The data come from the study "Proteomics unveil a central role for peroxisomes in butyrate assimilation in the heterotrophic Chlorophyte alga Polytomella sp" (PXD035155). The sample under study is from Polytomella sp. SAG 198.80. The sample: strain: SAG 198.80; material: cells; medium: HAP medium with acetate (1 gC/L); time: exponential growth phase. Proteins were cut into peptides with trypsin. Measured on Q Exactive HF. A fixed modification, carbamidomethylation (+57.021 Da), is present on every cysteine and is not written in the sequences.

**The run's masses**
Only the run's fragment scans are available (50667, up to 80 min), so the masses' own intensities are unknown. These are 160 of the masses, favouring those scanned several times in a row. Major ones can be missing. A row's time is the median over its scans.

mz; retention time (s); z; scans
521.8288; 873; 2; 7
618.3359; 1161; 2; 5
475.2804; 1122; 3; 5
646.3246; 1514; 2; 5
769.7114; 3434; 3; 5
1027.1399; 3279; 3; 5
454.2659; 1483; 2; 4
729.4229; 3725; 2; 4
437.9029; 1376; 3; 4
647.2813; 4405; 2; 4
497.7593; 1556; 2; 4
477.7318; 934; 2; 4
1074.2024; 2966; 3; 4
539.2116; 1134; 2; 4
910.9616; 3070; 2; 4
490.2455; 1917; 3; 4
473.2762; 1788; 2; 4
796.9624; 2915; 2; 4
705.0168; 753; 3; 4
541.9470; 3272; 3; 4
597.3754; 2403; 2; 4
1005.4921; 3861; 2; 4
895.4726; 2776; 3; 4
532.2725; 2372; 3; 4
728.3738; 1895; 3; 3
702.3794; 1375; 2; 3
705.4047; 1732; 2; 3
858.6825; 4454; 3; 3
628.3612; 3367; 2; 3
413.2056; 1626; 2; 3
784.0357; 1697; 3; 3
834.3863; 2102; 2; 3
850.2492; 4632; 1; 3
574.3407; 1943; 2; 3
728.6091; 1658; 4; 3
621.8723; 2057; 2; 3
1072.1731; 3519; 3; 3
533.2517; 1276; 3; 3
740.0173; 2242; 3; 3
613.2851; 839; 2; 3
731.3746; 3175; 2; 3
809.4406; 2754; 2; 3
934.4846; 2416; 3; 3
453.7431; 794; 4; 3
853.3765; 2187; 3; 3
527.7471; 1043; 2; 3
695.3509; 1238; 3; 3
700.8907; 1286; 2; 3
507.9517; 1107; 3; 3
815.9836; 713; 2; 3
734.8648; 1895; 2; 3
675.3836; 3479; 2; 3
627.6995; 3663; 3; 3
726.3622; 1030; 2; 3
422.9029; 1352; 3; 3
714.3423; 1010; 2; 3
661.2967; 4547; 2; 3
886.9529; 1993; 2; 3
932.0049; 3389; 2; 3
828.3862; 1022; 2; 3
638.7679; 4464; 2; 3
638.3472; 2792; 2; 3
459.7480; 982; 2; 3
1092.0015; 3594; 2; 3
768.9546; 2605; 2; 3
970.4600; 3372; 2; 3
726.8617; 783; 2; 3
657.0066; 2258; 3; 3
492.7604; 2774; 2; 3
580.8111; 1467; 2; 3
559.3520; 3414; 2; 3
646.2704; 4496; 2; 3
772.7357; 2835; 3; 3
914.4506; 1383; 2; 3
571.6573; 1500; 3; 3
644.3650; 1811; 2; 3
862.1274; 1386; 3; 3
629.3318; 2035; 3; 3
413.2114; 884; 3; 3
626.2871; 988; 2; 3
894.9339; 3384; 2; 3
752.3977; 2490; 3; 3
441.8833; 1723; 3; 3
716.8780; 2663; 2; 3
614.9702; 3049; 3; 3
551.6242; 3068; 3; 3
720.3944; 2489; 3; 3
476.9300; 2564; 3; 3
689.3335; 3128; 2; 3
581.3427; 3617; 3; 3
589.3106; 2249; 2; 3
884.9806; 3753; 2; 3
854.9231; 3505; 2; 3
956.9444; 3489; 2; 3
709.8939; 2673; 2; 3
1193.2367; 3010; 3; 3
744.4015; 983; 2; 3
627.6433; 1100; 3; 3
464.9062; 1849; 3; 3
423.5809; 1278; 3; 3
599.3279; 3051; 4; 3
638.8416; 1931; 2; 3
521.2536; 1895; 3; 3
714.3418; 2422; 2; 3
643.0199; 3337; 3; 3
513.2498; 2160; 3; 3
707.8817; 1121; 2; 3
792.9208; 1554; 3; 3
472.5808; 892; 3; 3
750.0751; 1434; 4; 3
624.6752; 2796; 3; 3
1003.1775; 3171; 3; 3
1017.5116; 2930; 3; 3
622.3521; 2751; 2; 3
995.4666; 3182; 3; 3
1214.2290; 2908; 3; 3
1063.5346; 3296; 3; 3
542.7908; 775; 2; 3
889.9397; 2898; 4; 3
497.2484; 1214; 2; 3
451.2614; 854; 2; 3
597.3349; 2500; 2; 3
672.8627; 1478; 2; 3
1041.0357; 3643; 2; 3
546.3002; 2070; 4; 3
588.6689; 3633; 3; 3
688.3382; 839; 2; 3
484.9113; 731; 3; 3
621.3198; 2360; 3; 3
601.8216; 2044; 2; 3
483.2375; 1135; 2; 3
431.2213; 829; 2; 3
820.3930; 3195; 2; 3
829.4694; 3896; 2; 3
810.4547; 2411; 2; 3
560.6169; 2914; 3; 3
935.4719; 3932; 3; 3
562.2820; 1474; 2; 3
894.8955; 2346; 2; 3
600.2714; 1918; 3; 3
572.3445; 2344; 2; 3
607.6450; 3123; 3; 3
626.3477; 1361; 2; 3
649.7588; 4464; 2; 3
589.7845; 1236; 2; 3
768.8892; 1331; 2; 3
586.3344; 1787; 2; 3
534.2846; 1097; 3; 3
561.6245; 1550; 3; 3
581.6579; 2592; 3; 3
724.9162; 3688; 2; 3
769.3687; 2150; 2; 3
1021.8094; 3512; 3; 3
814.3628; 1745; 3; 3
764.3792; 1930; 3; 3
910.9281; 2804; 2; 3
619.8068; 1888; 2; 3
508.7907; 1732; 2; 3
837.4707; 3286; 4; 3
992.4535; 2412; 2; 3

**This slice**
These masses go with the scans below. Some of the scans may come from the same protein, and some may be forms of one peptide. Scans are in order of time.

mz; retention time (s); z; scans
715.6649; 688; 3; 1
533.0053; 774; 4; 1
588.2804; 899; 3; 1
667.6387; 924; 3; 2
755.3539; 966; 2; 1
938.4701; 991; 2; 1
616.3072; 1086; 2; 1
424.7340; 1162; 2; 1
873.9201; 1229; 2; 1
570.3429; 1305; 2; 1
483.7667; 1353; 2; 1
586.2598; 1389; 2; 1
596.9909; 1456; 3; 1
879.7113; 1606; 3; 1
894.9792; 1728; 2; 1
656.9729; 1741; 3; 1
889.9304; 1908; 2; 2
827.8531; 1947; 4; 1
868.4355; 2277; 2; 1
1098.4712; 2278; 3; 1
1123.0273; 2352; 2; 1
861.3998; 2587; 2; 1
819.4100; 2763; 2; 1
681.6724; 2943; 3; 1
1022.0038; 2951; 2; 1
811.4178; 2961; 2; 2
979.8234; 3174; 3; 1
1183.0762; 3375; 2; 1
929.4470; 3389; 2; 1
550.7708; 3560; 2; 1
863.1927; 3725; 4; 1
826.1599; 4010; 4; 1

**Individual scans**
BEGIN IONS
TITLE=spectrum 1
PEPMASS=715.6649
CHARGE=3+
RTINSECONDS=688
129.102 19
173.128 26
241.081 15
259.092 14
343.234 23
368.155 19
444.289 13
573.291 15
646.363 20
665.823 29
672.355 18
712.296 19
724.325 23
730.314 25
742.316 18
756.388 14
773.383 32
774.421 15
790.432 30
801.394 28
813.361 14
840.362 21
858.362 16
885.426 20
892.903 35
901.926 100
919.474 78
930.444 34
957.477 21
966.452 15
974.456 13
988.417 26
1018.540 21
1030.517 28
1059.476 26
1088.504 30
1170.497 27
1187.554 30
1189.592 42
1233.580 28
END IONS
Matched peaks: {"343.234": "y_3", "444.289": "y_4", "646.363": "y_6", "774.421": "y_7", "1030.517": "y_9", "730.314": "b_6", "858.362": "b_7", "129.102": "y_1-H2O", "241.081": "b_2-NH3", "368.155": "b_3-H2O", "712.296": "b_6-H2O", "840.362": "b_7-H2O"}
Peptide call: EQQSQEQEQQQQMATPVK - 90%
Protein: Uncharacterized protein (PPAR00522_LOCUS13082, A0A7S0V162, Polytomella parva)

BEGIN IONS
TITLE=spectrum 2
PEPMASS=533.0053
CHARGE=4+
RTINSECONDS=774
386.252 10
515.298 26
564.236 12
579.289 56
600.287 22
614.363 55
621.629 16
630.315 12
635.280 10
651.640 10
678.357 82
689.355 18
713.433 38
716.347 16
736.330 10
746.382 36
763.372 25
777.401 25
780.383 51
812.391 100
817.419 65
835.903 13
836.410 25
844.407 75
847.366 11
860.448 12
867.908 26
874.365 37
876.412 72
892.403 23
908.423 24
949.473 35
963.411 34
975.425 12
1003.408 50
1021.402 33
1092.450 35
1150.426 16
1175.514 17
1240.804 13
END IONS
Matched peaks: {"579.289": "y_4", "678.357": "y_5", "844.407": "y_13++", "908.423": "y_14++", "386.252": "y_3-CH4SO", "614.363": "y_5-CH4SO", "713.433": "y_6-CH4SO", "812.391": "y_13-CH4SO++"}
Peptide call: LAEQAERYDEM(+15.99)VVEM(+15.99)RK - 90%
Protein: 14-3-3 domain-containing protein (PPAR00522_LOCUS3004, A0A7S0YEX3, Polytomella parva)

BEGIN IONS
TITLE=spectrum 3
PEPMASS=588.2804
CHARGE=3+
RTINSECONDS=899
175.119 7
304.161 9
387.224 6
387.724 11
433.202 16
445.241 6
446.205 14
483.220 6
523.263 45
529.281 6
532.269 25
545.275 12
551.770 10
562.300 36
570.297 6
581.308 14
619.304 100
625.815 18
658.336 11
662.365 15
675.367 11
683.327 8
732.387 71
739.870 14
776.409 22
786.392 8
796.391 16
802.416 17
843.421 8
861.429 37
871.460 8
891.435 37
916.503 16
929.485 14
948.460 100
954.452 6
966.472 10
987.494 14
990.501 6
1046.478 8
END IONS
Matched peaks: {"175.119": "y_1", "304.161": "y_2", "433.202": "y_3", "532.269": "y_4", "619.304": "y_5", "732.387": "y_6", "861.429": "y_7", "446.205": "b_4", "545.275": "b_5", "843.421": "y_7-H2O"}
Peptide call: VAQM(+15.99)VNDQELSVEER - 99%
Protein: 14-3-3 domain-containing protein (PPAR00522_LOCUS3004, A0A7S0YEX3, Polytomella parva)

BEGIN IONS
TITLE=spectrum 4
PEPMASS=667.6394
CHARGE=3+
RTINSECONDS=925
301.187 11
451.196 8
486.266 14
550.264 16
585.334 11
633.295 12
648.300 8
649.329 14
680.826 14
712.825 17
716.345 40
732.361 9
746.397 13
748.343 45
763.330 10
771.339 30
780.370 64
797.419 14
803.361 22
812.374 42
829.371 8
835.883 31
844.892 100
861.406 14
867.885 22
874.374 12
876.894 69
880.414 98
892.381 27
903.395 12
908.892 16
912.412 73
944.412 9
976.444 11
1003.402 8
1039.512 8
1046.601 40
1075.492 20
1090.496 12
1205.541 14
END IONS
Matched peaks: {"451.196": "y_3", "550.264": "y_4", "649.329": "y_5", "908.892": "y_14++", "944.412": "y_15++", "1205.541": "b_10", "486.266": "y_4-CH4SO", "585.334": "y_5-CH4SO", "861.406": "y_7-CH4SO", "976.444": "y_8-CH4SO", "771.339": "y_12-H2O++", "876.894": "y_14-CH4SO++", "912.412": "y_15-CH4SO++"}
Peptide call: LAEQAERYDEM(+15.99)VVEM(+15.99)R - 90%
Protein: 14-3-3 domain-containing protein (PPAR00522_LOCUS3004, A0A7S0YEX3, Polytomella parva)

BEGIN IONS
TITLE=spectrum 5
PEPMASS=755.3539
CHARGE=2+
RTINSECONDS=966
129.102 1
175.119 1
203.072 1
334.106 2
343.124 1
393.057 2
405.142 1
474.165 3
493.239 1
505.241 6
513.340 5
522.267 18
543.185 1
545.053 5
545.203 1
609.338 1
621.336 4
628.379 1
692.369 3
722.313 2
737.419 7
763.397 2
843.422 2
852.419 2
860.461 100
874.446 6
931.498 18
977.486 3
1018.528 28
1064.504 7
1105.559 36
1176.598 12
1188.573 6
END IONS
Matched peaks: {"175.119": "y_1", "522.267": "y_4", "621.336": "y_5", "692.369": "y_6", "860.461": "y_8", "931.498": "y_9", "1018.528": "y_10", "1105.559": "y_11", "1176.598": "y_12", "334.106": "b_3", "405.142": "b_4", "505.241": "y_4-NH3", "474.165": "b_5-H2O"}
Peptide call: SDMASSAPAAVPYSR - 99%
Protein: Uncharacterized protein (PPAR00522_LOCUS13082, A0A7S0V162, Polytomella parva)

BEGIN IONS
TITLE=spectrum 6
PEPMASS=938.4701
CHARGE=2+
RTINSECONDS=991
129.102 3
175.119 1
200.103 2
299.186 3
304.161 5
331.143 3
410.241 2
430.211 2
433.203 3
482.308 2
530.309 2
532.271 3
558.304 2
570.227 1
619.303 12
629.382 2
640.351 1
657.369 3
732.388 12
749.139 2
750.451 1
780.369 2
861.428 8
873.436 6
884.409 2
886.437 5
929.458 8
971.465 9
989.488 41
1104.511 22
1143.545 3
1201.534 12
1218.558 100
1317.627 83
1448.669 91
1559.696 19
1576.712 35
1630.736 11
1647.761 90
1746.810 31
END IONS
Matched peaks: {"175.119": "y_1", "304.161": "y_2", "433.203": "y_3", "532.271": "y_4", "619.303": "y_5", "732.388": "y_6", "861.428": "y_7", "989.488": "y_8", "1104.511": "y_9", "1218.558": "y_10", "1317.627": "y_11", "1448.669": "y_12", "1576.712": "y_13", "1647.761": "y_14", "1746.810": "y_15", "558.304": "b_5", "657.369": "b_6", "886.437": "b_8", "1143.545": "b_10", "1201.534": "y_10-NH3", "1559.696": "y_13-NH3", "1630.736": "y_14-NH3", "410.241": "b_4-NH3", "640.351": "b_6-NH3", "530.309": "a_5", "629.382": "a_6", "929.458": "precursor-NH3++", "200.103": "internal-AQ", "331.143": "internal-AQM", "430.211": "internal-VAQM"}
Peptide call: KVAQMVNDQELSVEER selected as M+1 - 99%
Protein: 14-3-3 domain-containing protein (PPAR00522_LOCUS3004, A0A7S0YEX3, Polytomella parva)

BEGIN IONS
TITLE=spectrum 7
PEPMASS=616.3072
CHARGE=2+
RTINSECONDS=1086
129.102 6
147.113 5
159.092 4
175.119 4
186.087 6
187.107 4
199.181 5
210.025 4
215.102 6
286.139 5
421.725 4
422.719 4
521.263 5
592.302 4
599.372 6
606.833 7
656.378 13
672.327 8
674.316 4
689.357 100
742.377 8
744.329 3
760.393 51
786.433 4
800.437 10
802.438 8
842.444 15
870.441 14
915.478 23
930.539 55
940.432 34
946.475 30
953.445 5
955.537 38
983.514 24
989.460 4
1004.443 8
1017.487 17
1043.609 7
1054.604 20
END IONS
Matched peaks: {"175.119": "y_1", "521.263": "y_5", "592.302": "y_6", "689.357": "y_7", "760.393": "y_8", "946.475": "y_9", "215.102": "b_2", "286.139": "b_3", "672.327": "y_7-NH3", "742.377": "y_8-H2O", "187.107": "a_2", "159.092": "imm(W)"}
Peptide call: DVAWAPASGTTR - 99%
Protein: Protein transport protein SEC13 (PPAR00522_LOCUS17943, A0A7S0YNX3, Polytomella parva)

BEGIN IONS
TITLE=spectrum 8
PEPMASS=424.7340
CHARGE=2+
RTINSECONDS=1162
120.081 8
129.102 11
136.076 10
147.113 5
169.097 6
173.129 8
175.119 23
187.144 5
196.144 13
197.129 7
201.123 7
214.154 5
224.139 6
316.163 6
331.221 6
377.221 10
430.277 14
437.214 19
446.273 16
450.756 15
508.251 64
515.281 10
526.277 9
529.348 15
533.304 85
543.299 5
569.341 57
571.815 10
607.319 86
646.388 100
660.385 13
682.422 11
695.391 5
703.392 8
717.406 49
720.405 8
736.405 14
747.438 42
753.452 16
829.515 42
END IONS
Matched peaks: {"175.119": "y_1", "437.214": "y_3", "508.251": "y_4", "607.319": "y_5", "720.405": "y_6", "224.139": "b_2-H2O", "214.154": "a_2", "120.081": "imm(F)"}
Peptide call: QLVAFDR - 99%
Protein: P-type ATPase A domain-containing protein (PPAR00522_LOCUS11258, A0A7S0V1S4, Polytomella parva)
Probable co-eluting peptide: VTISLTGR (2+), giving b_2 201.123, y_4 446.273, y_5 533.304, y_6 646.388, y_7 747.438

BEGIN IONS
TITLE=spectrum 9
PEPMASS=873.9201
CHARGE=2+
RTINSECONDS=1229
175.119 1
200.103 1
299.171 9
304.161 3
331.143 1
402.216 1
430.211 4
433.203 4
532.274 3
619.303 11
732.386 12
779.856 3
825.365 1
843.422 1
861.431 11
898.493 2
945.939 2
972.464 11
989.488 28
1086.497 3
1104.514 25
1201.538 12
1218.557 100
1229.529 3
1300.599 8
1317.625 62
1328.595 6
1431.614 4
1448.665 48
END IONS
Against scan 3, the neutral mass is about 15.99 Da lighter. The peaks in common include scan 3's y_1, y_2, y_3, y_4, y_5, y_6 and y_7. Moved by the same mass: that scan's b_4 to 430.211.
Matched peaks: {"175.119": "y_1", "304.161": "y_2", "433.203": "y_3", "532.274": "y_4", "619.303": "y_5", "732.386": "y_6", "861.431": "y_7", "989.488": "y_8", "1104.514": "y_9", "1218.557": "y_10", "1317.625": "y_11", "1448.665": "y_12", "299.171": "b_3", "430.211": "b_4", "843.422": "y_7-H2O", "972.464": "y_8-NH3", "1086.497": "y_9-H2O", "1201.538": "y_10-NH3", "1300.599": "y_11-NH3", "779.856": "y_13-H2O++", "402.216": "a_4", "200.103": "internal-AQ", "331.143": "internal-AQM"}
Peptide call: VAQMVNDQELSVEER - 99%
Protein: 14-3-3 domain-containing protein (PPAR00522_LOCUS3004, A0A7S0YEX3, Polytomella parva)

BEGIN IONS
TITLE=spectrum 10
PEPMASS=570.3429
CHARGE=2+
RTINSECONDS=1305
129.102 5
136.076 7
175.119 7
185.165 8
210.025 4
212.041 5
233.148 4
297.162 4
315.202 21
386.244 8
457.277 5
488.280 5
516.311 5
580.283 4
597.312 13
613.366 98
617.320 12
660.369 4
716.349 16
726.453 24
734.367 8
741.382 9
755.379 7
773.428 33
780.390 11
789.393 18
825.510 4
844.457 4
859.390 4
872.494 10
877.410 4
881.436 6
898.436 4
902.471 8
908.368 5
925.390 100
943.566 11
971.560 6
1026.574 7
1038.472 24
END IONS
Matched peaks: {"315.202": "y_3", "386.244": "y_4", "457.277": "y_5", "613.366": "y_7", "726.453": "y_8", "825.510": "y_9", "129.102": "y_1-H2O"}
Peptide call: ISNVLGVAAPAK - 99%
Protein: Uncharacterized protein (PPAR00522_LOCUS16785, A0A7S0VE56, Polytomella parva)

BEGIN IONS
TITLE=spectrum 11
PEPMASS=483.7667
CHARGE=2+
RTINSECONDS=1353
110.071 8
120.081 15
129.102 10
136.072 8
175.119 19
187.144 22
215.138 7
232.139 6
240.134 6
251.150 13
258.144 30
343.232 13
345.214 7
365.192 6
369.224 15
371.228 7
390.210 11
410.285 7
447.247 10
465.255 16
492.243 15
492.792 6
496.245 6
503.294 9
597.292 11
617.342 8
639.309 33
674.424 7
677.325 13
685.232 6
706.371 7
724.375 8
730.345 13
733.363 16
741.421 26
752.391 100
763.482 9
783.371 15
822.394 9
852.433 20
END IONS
Matched peaks: {"175.119": "y_1", "492.243": "y_4", "639.309": "y_5", "752.391": "y_6", "215.138": "b_2", "187.144": "a_2", "120.081": "imm(F)"}
Peptide call: TILFSTER - 80% / anything else - 20%
Protein: P-type ATPase A domain-containing protein (PPAR00522_LOCUS11258, A0A7S0V1S4, Polytomella parva), if the peptide is right

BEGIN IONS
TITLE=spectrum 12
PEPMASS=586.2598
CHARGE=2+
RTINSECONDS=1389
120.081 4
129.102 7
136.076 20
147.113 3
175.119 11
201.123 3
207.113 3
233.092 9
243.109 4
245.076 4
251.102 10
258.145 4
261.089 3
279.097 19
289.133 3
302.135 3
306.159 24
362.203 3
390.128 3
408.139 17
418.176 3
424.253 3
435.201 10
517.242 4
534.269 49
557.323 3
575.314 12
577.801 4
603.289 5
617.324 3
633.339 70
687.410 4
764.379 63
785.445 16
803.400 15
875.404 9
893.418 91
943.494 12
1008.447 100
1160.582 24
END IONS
Matched peaks: {"175.119": "y_1", "306.159": "y_2", "435.201": "y_3", "534.269": "y_4", "633.339": "y_5", "764.379": "y_6", "893.418": "y_7", "1008.447": "y_8", "279.097": "b_2", "408.139": "b_3", "289.133": "y_2-NH3", "418.176": "y_3-NH3", "517.242": "y_4-NH3", "875.404": "y_7-H2O", "261.089": "b_2-H2O", "390.128": "b_3-H2O", "251.102": "a_2", "245.076": "internal-DE", "136.076": "imm(Y)"}
Peptide call: YDEMVVEMR - 99%
Protein: 14-3-3 domain-containing protein (PPAR00522_LOCUS3004, A0A7S0YEX3, Polytomella parva)

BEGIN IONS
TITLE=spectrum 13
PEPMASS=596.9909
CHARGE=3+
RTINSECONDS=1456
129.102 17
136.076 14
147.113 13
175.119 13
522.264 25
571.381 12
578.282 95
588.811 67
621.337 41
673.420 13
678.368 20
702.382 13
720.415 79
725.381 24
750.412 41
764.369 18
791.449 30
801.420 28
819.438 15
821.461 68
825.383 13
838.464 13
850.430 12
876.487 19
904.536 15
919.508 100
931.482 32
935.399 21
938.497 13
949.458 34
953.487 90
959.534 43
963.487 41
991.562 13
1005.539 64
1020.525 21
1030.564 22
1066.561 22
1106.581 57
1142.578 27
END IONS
Matched peaks: {"175.119": "y_1", "720.415": "y_6", "791.449": "y_7", "904.536": "y_8", "991.562": "y_9", "1106.581": "y_10"}
Peptide call: AAQDIALDSLAPTHPIR - 90%
Protein: 14-3-3 domain-containing protein (PPAR00522_LOCUS3004, A0A7S0YEX3, Polytomella parva)
Probable co-eluting peptide: AAEHLVPTLLK (2+), giving y_1 147.113, b_5 522.264, y_5 571.381, b_6 621.337, b_8 819.438

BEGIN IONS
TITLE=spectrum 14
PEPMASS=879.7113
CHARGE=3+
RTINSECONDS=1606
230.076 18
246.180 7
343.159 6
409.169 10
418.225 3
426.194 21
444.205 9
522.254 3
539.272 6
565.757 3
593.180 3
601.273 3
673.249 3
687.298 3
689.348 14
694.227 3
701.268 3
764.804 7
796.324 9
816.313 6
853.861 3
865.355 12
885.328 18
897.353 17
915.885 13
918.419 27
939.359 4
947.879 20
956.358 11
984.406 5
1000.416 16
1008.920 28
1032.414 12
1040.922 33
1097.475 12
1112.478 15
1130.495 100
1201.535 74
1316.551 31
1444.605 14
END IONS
Matched peaks: {"246.180": "y_2", "418.225": "y_4", "689.348": "y_6", "918.419": "y_8", "1130.495": "y_10", "565.757": "y_10++", "1201.535": "y_11", "601.273": "y_11++", "1316.551": "y_12", "1444.605": "y_13", "796.324": "y_14++", "853.861": "y_15++", "897.353": "y_16++", "947.879": "y_17++", "1040.922": "y_18++", "1097.475": "y_19++", "230.076": "b_2", "343.159": "b_3", "444.205": "b_4", "1112.478": "y_10-H2O", "865.355": "y_16-CH4SO++", "915.885": "y_17-CH4SO++", "939.359": "y_17-NH3++", "1008.920": "y_18-CH4SO++", "1032.414": "y_18-NH3++", "426.194": "b_4-H2O", "539.272": "b_5-H2O"}
Peptide call: DNLTLWTSDM(+15.99)QDAPDNDRDGDVK - 99%
Protein: 14-3-3 domain-containing protein (PPAR00522_LOCUS3004, A0A7S0YEX3, Polytomella parva)

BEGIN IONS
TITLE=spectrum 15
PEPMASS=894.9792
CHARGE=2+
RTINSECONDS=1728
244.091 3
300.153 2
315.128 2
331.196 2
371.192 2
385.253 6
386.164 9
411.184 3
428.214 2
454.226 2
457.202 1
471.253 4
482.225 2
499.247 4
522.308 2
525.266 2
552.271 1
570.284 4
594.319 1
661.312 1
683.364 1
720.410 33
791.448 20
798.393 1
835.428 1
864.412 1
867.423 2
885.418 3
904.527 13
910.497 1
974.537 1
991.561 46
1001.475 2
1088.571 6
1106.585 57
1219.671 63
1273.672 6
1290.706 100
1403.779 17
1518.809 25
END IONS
The same neutral mass as scan 13, in a different charge state, but 5 min later. The peaks in common include that scan's y_6, y_7, y_8, y_9 and y_10.
Matched peaks: {"385.253": "y_3", "522.308": "y_4", "720.410": "y_6", "791.448": "y_7", "904.527": "y_8", "991.561": "y_9", "1106.585": "y_10", "1219.671": "y_11", "1290.706": "y_12", "1403.779": "y_13", "1518.809": "y_14", "386.164": "b_4", "499.247": "b_5", "570.284": "b_6", "683.364": "b_7", "798.393": "b_8", "885.418": "b_9", "974.537": "y_9-NH3", "1088.571": "y_10-H2O", "1273.672": "y_12-NH3", "482.225": "b_5-NH3", "552.271": "b_6-H2O", "471.253": "a_5", "244.091": "internal-QD", "300.153": "internal-DIA", "315.128": "internal-AQD", "428.214": "internal-AQDI"}
Peptide call: AAQDIALDSLAPTHPIR - 99%
Protein: 14-3-3 domain-containing protein (PPAR00522_LOCUS3004, A0A7S0YEX3, Polytomella parva)

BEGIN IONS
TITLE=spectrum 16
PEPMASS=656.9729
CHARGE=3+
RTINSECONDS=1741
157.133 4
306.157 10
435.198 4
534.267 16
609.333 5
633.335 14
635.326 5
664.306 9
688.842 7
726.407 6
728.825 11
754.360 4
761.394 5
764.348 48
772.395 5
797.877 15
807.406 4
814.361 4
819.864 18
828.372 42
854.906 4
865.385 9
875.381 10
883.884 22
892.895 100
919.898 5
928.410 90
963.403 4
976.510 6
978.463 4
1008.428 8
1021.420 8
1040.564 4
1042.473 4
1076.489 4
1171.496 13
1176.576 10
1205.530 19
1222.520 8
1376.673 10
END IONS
Relative to scan 4, this peptide measures about 32.00 Da lighter. The peaks in common include that scan's b_10. Shifted by that mass, divided by the ion's charge: scan 4's y_14++ to 892.895, y_15++ to 928.410.
Matched peaks: {"306.157": "y_2", "435.198": "y_3", "534.267": "y_4", "633.335": "y_5", "1008.428": "y_8", "1171.496": "y_9", "664.306": "y_10++", "728.825": "y_11++", "764.348": "y_12++", "828.372": "y_13++", "892.895": "y_14++", "928.410": "y_15++", "1076.489": "b_9", "1205.530": "b_10", "819.864": "y_13-NH3++", "883.884": "y_14-H2O++", "919.898": "y_15-NH3++", "157.133": "a_2"}
Peptide call: LAEQAERYDEMVVEMR - 99%
Protein: 14-3-3 domain-containing protein (PPAR00522_LOCUS3004, A0A7S0YEX3, Polytomella parva)

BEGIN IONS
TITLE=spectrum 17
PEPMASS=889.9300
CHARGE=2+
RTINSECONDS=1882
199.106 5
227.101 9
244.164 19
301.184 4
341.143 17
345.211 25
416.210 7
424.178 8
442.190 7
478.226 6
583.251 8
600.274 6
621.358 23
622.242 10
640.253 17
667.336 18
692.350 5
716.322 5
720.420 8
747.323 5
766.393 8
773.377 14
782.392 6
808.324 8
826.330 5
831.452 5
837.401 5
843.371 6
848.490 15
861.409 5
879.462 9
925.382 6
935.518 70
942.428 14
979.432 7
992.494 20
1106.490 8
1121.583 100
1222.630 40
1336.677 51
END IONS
Matched peaks: {"244.164": "y_2", "345.211": "y_3", "621.358": "y_5", "720.420": "y_6", "848.490": "y_7", "935.518": "y_8", "1121.583": "y_9", "1222.630": "y_10", "1336.677": "y_11", "831.452": "y_7-NH3", "773.377": "y_13-NH3++", "640.253": "b_6-H2O", "826.330": "b_7-H2O", "199.106": "internal-TP", "227.101": "internal-PE", "341.143": "internal-PEN", "442.190": "internal-PENT", "478.226": "internal-SQVY"}
Peptide call: ESPENTWSQVYITPK - 99%
Protein: Protein transport protein SEC13 (PPAR00522_LOCUS17943, A0A7S0YNX3, Polytomella parva)

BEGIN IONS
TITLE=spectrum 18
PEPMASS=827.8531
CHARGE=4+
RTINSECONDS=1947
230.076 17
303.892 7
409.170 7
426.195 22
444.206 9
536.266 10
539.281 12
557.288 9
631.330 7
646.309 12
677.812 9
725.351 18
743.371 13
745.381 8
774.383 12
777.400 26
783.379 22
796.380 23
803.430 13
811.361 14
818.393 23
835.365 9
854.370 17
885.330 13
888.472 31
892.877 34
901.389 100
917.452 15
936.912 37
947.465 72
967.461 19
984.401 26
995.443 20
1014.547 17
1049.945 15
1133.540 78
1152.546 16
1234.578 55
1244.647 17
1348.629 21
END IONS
Compared with scan 14, the neutral mass is about 671.27 Da heavier. Shared peaks include that scan's b_2 and b_4. Shifted by that mass, divided by the ion's charge: scan 14's y_2 to 917.452 (y_8 here), y_10++ to 901.389 (y_16++ here), y_11++ to 936.912 (y_17++ here).
Matched peaks: {"818.393": "y_7", "917.452": "y_8", "901.389": "y_16++", "936.912": "y_17++", "230.076": "b_2", "444.206": "b_4", "557.288": "b_5", "743.371": "b_6", "892.877": "y_16-NH3++", "1049.945": "y_19-NH3++", "426.195": "b_4-H2O", "539.281": "b_5-H2O", "725.351": "b_6-H2O"}
Peptide call: DNLTLWTSDM(+15.99)QDAPDNDRDGDVKLEDAEN - 90%
Protein: 14-3-3 domain-containing protein (PPAR00522_LOCUS3004, A0A7S0YEX3, Polytomella parva)

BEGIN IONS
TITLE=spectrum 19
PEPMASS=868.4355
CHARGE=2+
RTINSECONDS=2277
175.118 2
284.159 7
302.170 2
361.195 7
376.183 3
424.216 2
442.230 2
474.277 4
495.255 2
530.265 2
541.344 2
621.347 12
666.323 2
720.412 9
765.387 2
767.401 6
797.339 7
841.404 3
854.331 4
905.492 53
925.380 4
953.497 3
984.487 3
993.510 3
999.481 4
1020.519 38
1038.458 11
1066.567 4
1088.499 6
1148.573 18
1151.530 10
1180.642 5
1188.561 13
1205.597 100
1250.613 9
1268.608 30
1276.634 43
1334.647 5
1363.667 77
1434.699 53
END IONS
Matched peaks: {"175.118": "y_1", "361.195": "y_2", "474.277": "y_3", "621.347": "y_4", "720.412": "y_5", "905.492": "y_7", "1020.519": "y_8", "1148.573": "y_9", "1205.597": "y_10", "1276.634": "y_11", "1363.667": "y_12", "1434.699": "y_13", "302.170": "b_3", "1188.561": "y_10-NH3", "765.387": "y_14-H2O++", "284.159": "b_3-H2O", "442.230": "b_5-H2O"}
Peptide call: STIASAGQDGQVFIWR - 99%
Protein: Protein transport protein SEC13 (PPAR00522_LOCUS17943, A0A7S0YNX3, Polytomella parva)

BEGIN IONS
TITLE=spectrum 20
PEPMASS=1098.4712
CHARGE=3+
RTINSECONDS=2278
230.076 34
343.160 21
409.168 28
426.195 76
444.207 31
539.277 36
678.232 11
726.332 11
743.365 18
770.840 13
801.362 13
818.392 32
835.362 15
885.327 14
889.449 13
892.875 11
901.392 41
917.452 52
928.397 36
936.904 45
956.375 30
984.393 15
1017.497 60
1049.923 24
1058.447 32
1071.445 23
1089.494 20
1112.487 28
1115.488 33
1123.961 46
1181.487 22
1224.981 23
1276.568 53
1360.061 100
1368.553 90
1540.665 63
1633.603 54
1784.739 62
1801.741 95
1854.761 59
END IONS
Matched peaks: {"818.392": "y_7", "917.452": "y_8", "1089.494": "y_10", "1801.741": "y_16", "901.392": "y_16++", "936.904": "y_17++", "1058.447": "y_19++", "1123.961": "y_20++", "1181.487": "y_21++", "1224.981": "y_22++", "1368.553": "y_24++", "230.076": "b_2", "343.160": "b_3", "444.207": "b_4", "743.365": "b_6", "801.362": "y_7-NH3", "1784.739": "y_16-NH3", "892.875": "y_16-NH3++", "928.397": "y_17-NH3++", "1049.923": "y_19-NH3++", "1360.061": "y_24-NH3++", "426.195": "b_4-H2O", "539.277": "b_5-H2O", "726.332": "b_6-NH3"}
Peptide call: DNLTLWTSDMQDAPDNDRDGDVKLEDAEN selected as M+1 - 90%
Protein: 14-3-3 domain-containing protein (PPAR00522_LOCUS3004, A0A7S0YEX3, Polytomella parva)

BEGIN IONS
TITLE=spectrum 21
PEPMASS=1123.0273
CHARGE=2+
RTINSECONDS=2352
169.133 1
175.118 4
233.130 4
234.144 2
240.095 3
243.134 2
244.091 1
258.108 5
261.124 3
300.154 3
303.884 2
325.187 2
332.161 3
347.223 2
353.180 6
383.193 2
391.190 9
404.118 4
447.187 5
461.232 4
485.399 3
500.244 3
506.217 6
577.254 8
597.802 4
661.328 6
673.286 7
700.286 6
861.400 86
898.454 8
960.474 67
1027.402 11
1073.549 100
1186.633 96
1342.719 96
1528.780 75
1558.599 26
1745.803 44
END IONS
Matched peaks: {"175.118": "y_1", "391.190": "y_3", "506.217": "y_4", "577.254": "y_5", "861.400": "y_8", "960.474": "y_9", "1073.549": "y_10", "1186.633": "y_11", "1342.719": "y_13", "1528.780": "y_15", "258.108": "b_2", "240.095": "b_2-H2O", "353.180": "b_3-H2O", "243.134": "internal-LE", "244.091": "internal-GEG", "300.154": "internal-LEG", "404.118": "internal-EGCG"}
Peptide call: EQLEGCGEGVIIVGNLADTDR - 99%
Protein: Uncharacterized protein (PPAR00522_LOCUS16785, A0A7S0VE56, Polytomella parva)

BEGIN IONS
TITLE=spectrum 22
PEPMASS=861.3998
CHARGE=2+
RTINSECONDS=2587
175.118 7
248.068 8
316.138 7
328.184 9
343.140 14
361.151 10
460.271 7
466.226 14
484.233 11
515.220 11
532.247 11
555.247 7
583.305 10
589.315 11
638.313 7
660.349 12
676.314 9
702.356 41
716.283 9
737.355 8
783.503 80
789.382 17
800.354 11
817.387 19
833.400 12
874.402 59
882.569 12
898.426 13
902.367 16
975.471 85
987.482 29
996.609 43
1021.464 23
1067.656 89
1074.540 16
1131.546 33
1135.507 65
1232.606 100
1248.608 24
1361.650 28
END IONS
Matched peaks: {"460.271": "y_4", "589.315": "y_5", "660.349": "y_6", "975.471": "y_8", "1074.540": "y_9", "1232.606": "y_11", "1361.650": "y_12", "248.068": "b_2", "361.151": "b_3", "343.140": "b_3-H2O"}
Peptide call: CSLETGVWEAEEALK - 99%
Protein: Protein transport protein SEC13 (PPAR00522_LOCUS17943, A0A7S0YNX3, Polytomella parva)

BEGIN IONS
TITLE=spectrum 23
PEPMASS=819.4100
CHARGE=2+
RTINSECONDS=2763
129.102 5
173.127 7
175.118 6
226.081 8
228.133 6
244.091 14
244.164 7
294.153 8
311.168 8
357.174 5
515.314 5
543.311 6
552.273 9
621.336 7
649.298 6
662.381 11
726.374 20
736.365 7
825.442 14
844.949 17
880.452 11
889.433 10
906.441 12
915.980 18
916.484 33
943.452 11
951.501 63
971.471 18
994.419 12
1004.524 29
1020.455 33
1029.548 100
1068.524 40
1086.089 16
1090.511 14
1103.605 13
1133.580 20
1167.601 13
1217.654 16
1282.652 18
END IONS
Matched peaks: {"726.374": "y_6", "825.442": "y_7", "1068.524": "y_9", "1167.601": "y_10", "244.091": "b_2", "357.174": "b_3", "129.102": "y_1-H2O", "515.314": "y_5-CH4SO", "662.381": "y_6-CH4SO", "1004.524": "y_9-CH4SO", "1103.605": "y_10-CH4SO", "226.081": "b_2-H2O", "552.273": "b_5-H2O"}
Peptide call: ENINVNEVFM(+15.99)TIAK - 90%
Protein: Uncharacterized protein (PPAR00522_LOCUS13082, A0A7S0V162, Polytomella parva)

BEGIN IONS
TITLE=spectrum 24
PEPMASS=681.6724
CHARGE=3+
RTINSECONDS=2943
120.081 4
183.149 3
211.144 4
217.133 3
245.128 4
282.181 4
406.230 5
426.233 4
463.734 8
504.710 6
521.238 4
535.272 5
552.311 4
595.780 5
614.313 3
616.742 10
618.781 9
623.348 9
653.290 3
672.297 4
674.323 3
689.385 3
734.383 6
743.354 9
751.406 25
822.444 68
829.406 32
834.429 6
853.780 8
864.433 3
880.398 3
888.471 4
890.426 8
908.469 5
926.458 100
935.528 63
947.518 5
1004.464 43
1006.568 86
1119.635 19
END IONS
Matched peaks: {"406.230": "y_4", "535.272": "y_5", "829.406": "y_7", "926.458": "y_8", "463.734": "y_8++", "614.313": "b_6", "743.354": "b_7", "890.426": "b_8", "1004.464": "b_9", "521.238": "internal-PFFE", "120.081": "imm(F)"}
Peptide call: GKELADEFNIPFFETSAK - 90%
Protein: Uncharacterized protein (PPAR00522_LOCUS13082, A0A7S0V162, Polytomella parva)

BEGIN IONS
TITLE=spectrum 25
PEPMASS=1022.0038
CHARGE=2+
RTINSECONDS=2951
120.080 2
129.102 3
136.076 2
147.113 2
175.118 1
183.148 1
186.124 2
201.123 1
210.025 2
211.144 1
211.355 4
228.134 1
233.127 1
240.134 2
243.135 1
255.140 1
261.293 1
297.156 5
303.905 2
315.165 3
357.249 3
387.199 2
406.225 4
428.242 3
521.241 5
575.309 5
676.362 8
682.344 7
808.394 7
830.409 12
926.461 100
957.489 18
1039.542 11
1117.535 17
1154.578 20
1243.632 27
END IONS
Matched peaks: {"147.113": "y_1", "406.225": "y_4", "682.344": "y_6", "926.461": "y_8", "1039.542": "y_9", "808.394": "y_14++", "186.124": "b_2", "315.165": "b_3", "428.242": "b_4", "1117.535": "b_10", "129.102": "y_1-H2O", "201.123": "y_2-NH3", "297.156": "b_3-H2O", "183.148": "internal-IP-CO", "211.144": "internal-IP", "228.134": "internal-NI", "243.135": "internal-EL", "521.241": "internal-PFFE", "120.080": "imm(F)"}
Peptide call: GKELADEFNIPFFETSAK - 90%
Protein: Uncharacterized protein (PPAR00522_LOCUS13082, A0A7S0V162, Polytomella parva)

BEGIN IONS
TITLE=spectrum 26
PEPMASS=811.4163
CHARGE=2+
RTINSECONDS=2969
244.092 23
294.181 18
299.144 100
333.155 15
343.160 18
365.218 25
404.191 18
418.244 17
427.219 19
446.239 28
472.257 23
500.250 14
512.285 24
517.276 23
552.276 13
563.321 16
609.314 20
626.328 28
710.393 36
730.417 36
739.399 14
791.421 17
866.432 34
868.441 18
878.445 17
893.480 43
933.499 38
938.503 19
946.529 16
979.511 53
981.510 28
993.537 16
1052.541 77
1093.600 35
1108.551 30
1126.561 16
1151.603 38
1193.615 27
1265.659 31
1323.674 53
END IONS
Relative to scan 23, this peptide measures about 15.99 Da lighter. Recurring here: that scan's b_2. Moved by the same mass: scan 23's y_6 to 710.393, y_9 to 1052.541, y_10 to 1151.603.
Matched peaks: {"563.321": "y_5", "710.393": "y_6", "938.503": "y_8", "1052.541": "y_9", "1151.603": "y_10", "1265.659": "y_11", "244.092": "b_2", "552.276": "b_5-H2O", "343.160": "internal-VNE"}
Peptide call: ENINVNEVFMTIAK - 99%
Protein: Uncharacterized protein (PPAR00522_LOCUS13082, A0A7S0V162, Polytomella parva)

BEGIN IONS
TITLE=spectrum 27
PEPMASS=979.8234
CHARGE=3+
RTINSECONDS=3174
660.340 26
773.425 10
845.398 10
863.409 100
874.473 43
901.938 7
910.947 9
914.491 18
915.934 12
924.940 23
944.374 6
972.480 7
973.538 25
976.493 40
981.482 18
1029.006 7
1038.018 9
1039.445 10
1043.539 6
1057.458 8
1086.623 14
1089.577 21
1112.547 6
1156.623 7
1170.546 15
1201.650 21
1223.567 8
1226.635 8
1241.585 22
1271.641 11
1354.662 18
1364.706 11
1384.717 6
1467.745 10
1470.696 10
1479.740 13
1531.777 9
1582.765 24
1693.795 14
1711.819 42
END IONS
Matched peaks: {"863.409": "y_9", "976.493": "y_10", "1089.577": "y_11", "1226.635": "y_12", "1470.696": "y_14", "944.374": "b_8", "1057.458": "b_9", "1170.546": "b_10", "1241.585": "b_11", "1354.662": "b_12", "1467.745": "b_13", "1582.765": "b_14", "1711.819": "b_15", "924.940": "b_16++", "981.482": "b_17++", "1038.018": "b_18++", "845.398": "y_9-H2O", "1039.445": "b_9-H2O", "1223.567": "b_11-H2O", "1693.795": "b_15-H2O", "915.934": "b_16-H2O++", "972.480": "b_17-H2O++", "1029.006": "b_18-H2O++"}
Peptide call: ELSETCHSILALLDEHLIPTASSGESK - 90%
Protein: 14-3-3 domain-containing protein (PPAR00522_LOCUS3004, A0A7S0YEX3, Polytomella parva)

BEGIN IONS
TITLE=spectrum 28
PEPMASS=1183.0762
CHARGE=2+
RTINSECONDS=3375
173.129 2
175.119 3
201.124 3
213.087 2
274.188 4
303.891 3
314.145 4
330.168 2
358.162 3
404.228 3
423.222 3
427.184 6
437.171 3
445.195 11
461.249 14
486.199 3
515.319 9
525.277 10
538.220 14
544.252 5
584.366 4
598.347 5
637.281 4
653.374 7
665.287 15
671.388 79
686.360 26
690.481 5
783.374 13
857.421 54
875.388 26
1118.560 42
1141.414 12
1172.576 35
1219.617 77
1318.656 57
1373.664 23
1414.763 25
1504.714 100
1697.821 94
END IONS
Matched peaks: {"404.228": "y_3", "461.249": "y_4", "671.388": "y_6", "1118.560": "y_10", "1219.617": "y_11", "1318.656": "y_12", "201.124": "b_2", "330.168": "b_3", "445.195": "b_4", "544.252": "b_5", "1414.763": "y_13-NH3", "427.184": "b_4-H2O", "173.129": "a_2", "358.162": "internal-LED"}
Peptide call: SLEDVETCLVTGNFEPIGWAK - 99%
Protein: Uncharacterized protein (PPAR00522_LOCUS16785, A0A7S0VE56, Polytomella parva)

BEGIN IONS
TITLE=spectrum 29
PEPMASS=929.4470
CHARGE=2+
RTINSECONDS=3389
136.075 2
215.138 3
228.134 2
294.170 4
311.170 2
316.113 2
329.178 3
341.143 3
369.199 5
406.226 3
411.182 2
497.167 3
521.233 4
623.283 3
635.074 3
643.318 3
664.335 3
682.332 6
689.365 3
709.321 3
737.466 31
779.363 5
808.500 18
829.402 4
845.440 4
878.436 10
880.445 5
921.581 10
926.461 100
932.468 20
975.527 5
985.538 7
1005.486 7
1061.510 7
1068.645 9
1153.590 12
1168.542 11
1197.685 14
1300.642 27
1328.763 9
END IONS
Relative to scan 25, the neutral mass is about 185.11 Da lighter. Shared peaks include scan 25's y_4, y_6 and y_8.
Matched peaks: {"406.226": "y_4", "682.332": "y_6", "829.402": "y_7", "926.461": "y_8", "1153.590": "y_10", "1300.642": "y_11", "664.335": "y_6-H2O", "411.182": "b_4-H2O", "215.138": "a_2", "228.134": "internal-NI", "316.113": "internal-ADE", "521.233": "internal-PFFE"}
Peptide call: ELADEFNIPFFETSAK - 90%
Protein: Uncharacterized protein (PPAR00522_LOCUS13082, A0A7S0V162, Polytomella parva)

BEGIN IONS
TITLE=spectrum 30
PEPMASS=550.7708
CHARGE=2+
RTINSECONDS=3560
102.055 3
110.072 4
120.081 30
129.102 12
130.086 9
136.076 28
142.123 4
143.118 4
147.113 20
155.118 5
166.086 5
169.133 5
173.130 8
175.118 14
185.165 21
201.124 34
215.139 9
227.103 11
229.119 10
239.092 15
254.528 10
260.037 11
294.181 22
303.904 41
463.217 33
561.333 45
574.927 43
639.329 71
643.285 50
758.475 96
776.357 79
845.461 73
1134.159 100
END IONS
Matched peaks: none
Peptide call: not identified

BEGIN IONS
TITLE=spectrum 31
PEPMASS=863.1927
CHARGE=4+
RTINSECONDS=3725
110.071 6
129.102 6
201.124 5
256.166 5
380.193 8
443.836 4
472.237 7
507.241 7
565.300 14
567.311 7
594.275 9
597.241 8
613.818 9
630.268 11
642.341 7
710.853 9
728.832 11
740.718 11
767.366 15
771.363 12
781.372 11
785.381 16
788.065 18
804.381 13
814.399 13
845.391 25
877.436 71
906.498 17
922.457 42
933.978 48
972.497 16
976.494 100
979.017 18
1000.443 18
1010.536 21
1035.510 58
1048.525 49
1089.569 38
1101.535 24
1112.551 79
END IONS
Matched peaks: {"507.241": "y_5", "594.275": "y_6", "976.494": "y_10", "1089.569": "y_11", "613.818": "y_12++", "256.166": "b_3", "642.341": "b_6", "728.832": "b_13++", "785.381": "b_14++", "877.436": "b_16++", "933.978": "b_17++", "1112.551": "b_20++", "845.391": "y_9-H2O", "129.102": "a_2", "201.124": "internal-LS", "380.193": "internal-EHL", "110.071": "imm(H)"}
Peptide call: GVVEKELSETCHSILALLDEHLIPTASSGESK - 90%
Protein: 14-3-3 domain-containing protein (PPAR00522_LOCUS3004, A0A7S0YEX3, Polytomella parva)

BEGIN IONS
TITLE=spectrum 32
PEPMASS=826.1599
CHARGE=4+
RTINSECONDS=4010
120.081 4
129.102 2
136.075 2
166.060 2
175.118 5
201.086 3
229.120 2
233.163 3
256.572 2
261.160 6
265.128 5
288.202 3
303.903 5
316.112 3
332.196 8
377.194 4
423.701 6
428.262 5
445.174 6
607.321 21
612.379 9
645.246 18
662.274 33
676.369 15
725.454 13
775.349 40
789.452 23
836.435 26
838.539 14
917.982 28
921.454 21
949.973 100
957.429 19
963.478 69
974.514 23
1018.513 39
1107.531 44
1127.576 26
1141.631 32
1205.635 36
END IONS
Matched peaks: {"175.118": "y_1", "288.202": "y_2", "676.369": "y_5", "789.452": "y_6", "1205.635": "y_10", "921.454": "y_15++", "949.973": "y_16++", "1107.531": "y_19++", "662.274": "b_6", "775.349": "b_7", "725.454": "y_6-CH4SO", "838.539": "y_7-CH4SO", "1141.631": "y_10-CH4SO", "645.246": "b_6-NH3", "120.081": "imm(F)", "136.075": "imm(Y)"}
Peptide call: QAFDEAIAELDSLGEESYKDSTLIM(+15.99)QLLR - 90%
Protein: 14-3-3 domain-containing protein (PPAR00522_LOCUS3004, A0A7S0YEX3, Polytomella parva)

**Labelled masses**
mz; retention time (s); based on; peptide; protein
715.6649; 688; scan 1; EQQSQEQEQQQQMATPVK; Uncharacterized protein (A0A7S0V162)
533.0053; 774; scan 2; LAEQAERYDEM(+15.99)VVEM(+15.99)RK; 14-3-3 domain-containing protein (A0A7S0YEX3)
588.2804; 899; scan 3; VAQM(+15.99)VNDQELSVEER; 14-3-3 domain-containing protein (A0A7S0YEX3)
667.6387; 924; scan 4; LAEQAERYDEM(+15.99)VVEM(+15.99)R; 14-3-3 domain-containing protein (A0A7S0YEX3)
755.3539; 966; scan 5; SDMASSAPAAVPYSR; Uncharacterized protein (A0A7S0V162)
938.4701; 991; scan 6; KVAQMVNDQELSVEER selected as M+1; 14-3-3 domain-containing protein (A0A7S0YEX3)
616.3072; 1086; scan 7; DVAWAPASGTTR; Protein transport protein SEC13 (A0A7S0YNX3)
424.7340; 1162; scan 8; QLVAFDR; P-type ATPase A domain-containing protein (A0A7S0V1S4)
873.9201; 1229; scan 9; VAQMVNDQELSVEER; 14-3-3 domain-containing protein (A0A7S0YEX3)
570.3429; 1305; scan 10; ISNVLGVAAPAK; Uncharacterized protein (A0A7S0VE56)
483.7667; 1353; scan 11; TILFSTER (uncertain); P-type ATPase A domain-containing protein (A0A7S0V1S4), if the peptide is right
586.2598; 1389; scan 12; YDEMVVEMR; 14-3-3 domain-containing protein (A0A7S0YEX3)
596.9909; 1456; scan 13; AAQDIALDSLAPTHPIR; 14-3-3 domain-containing protein (A0A7S0YEX3)
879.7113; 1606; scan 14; DNLTLWTSDM(+15.99)QDAPDNDRDGDVK; 14-3-3 domain-containing protein (A0A7S0YEX3)
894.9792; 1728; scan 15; AAQDIALDSLAPTHPIR; 14-3-3 domain-containing protein (A0A7S0YEX3)
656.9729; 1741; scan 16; LAEQAERYDEMVVEMR; 14-3-3 domain-containing protein (A0A7S0YEX3)
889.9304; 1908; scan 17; ESPENTWSQVYITPK; Protein transport protein SEC13 (A0A7S0YNX3)
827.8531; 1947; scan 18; DNLTLWTSDM(+15.99)QDAPDNDRDGDVKLEDAEN; 14-3-3 domain-containing protein (A0A7S0YEX3)
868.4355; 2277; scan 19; STIASAGQDGQVFIWR; Protein transport protein SEC13 (A0A7S0YNX3)
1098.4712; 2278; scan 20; DNLTLWTSDMQDAPDNDRDGDVKLEDAEN selected as M+1; 14-3-3 domain-containing protein (A0A7S0YEX3)
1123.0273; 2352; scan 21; EQLEGCGEGVIIVGNLADTDR; Uncharacterized protein (A0A7S0VE56)
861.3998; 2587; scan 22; CSLETGVWEAEEALK; Protein transport protein SEC13 (A0A7S0YNX3)
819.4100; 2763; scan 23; ENINVNEVFM(+15.99)TIAK; Uncharacterized protein (A0A7S0V162)
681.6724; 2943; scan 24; GKELADEFNIPFFETSAK; Uncharacterized protein (A0A7S0V162)
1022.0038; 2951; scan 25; GKELADEFNIPFFETSAK; Uncharacterized protein (A0A7S0V162)
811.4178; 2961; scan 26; ENINVNEVFMTIAK; Uncharacterized protein (A0A7S0V162)
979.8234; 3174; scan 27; ELSETCHSILALLDEHLIPTASSGESK; 14-3-3 domain-containing protein (A0A7S0YEX3)
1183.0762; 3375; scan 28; SLEDVETCLVTGNFEPIGWAK; Uncharacterized protein (A0A7S0VE56)
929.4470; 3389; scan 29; ELADEFNIPFFETSAK; Uncharacterized protein (A0A7S0V162)
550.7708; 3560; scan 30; unknown; -
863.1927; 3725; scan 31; GVVEKELSETCHSILALLDEHLIPTASSGESK; 14-3-3 domain-containing protein (A0A7S0YEX3)
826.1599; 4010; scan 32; QAFDEAIAELDSLGEESYKDSTLIM(+15.99)QLLR; 14-3-3 domain-containing protein (A0A7S0YEX3)

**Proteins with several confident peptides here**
- Scans 1, 5, 23, 24, 25, 26 and 29: 5 peptides of Uncharacterized protein (PPAR00522_LOCUS13082, A0A7S0V162, Polytomella parva). These scans cover residues 126-172 and 181-198 of its 216 residues.
- Scans 2, 3, 4, 6, 9, 12, 13, 14, 15, 16, 18, 20, 27, 31 and 32: 11 peptides of 14-3-3 domain-containing protein (PPAR00522_LOCUS3004, A0A7S0YEX3, Polytomella parva). These scans cover residues 16-47, 92-123, 159-175 and 202-259 of its 259 residues.
- Scans 7, 17, 19 and 22: 4 peptides of Protein transport protein SEC13 (PPAR00522_LOCUS17943, A0A7S0YNX3, Polytomella parva). These scans cover residues 86-100, 194-208 and 216-243 of its 322 residues.
- Scans 10, 21 and 28: 3 peptides of Uncharacterized protein (PPAR00522_LOCUS16785, A0A7S0VE56, Polytomella parva). These scans cover residues 154-174 and 261-293 of its 295 residues.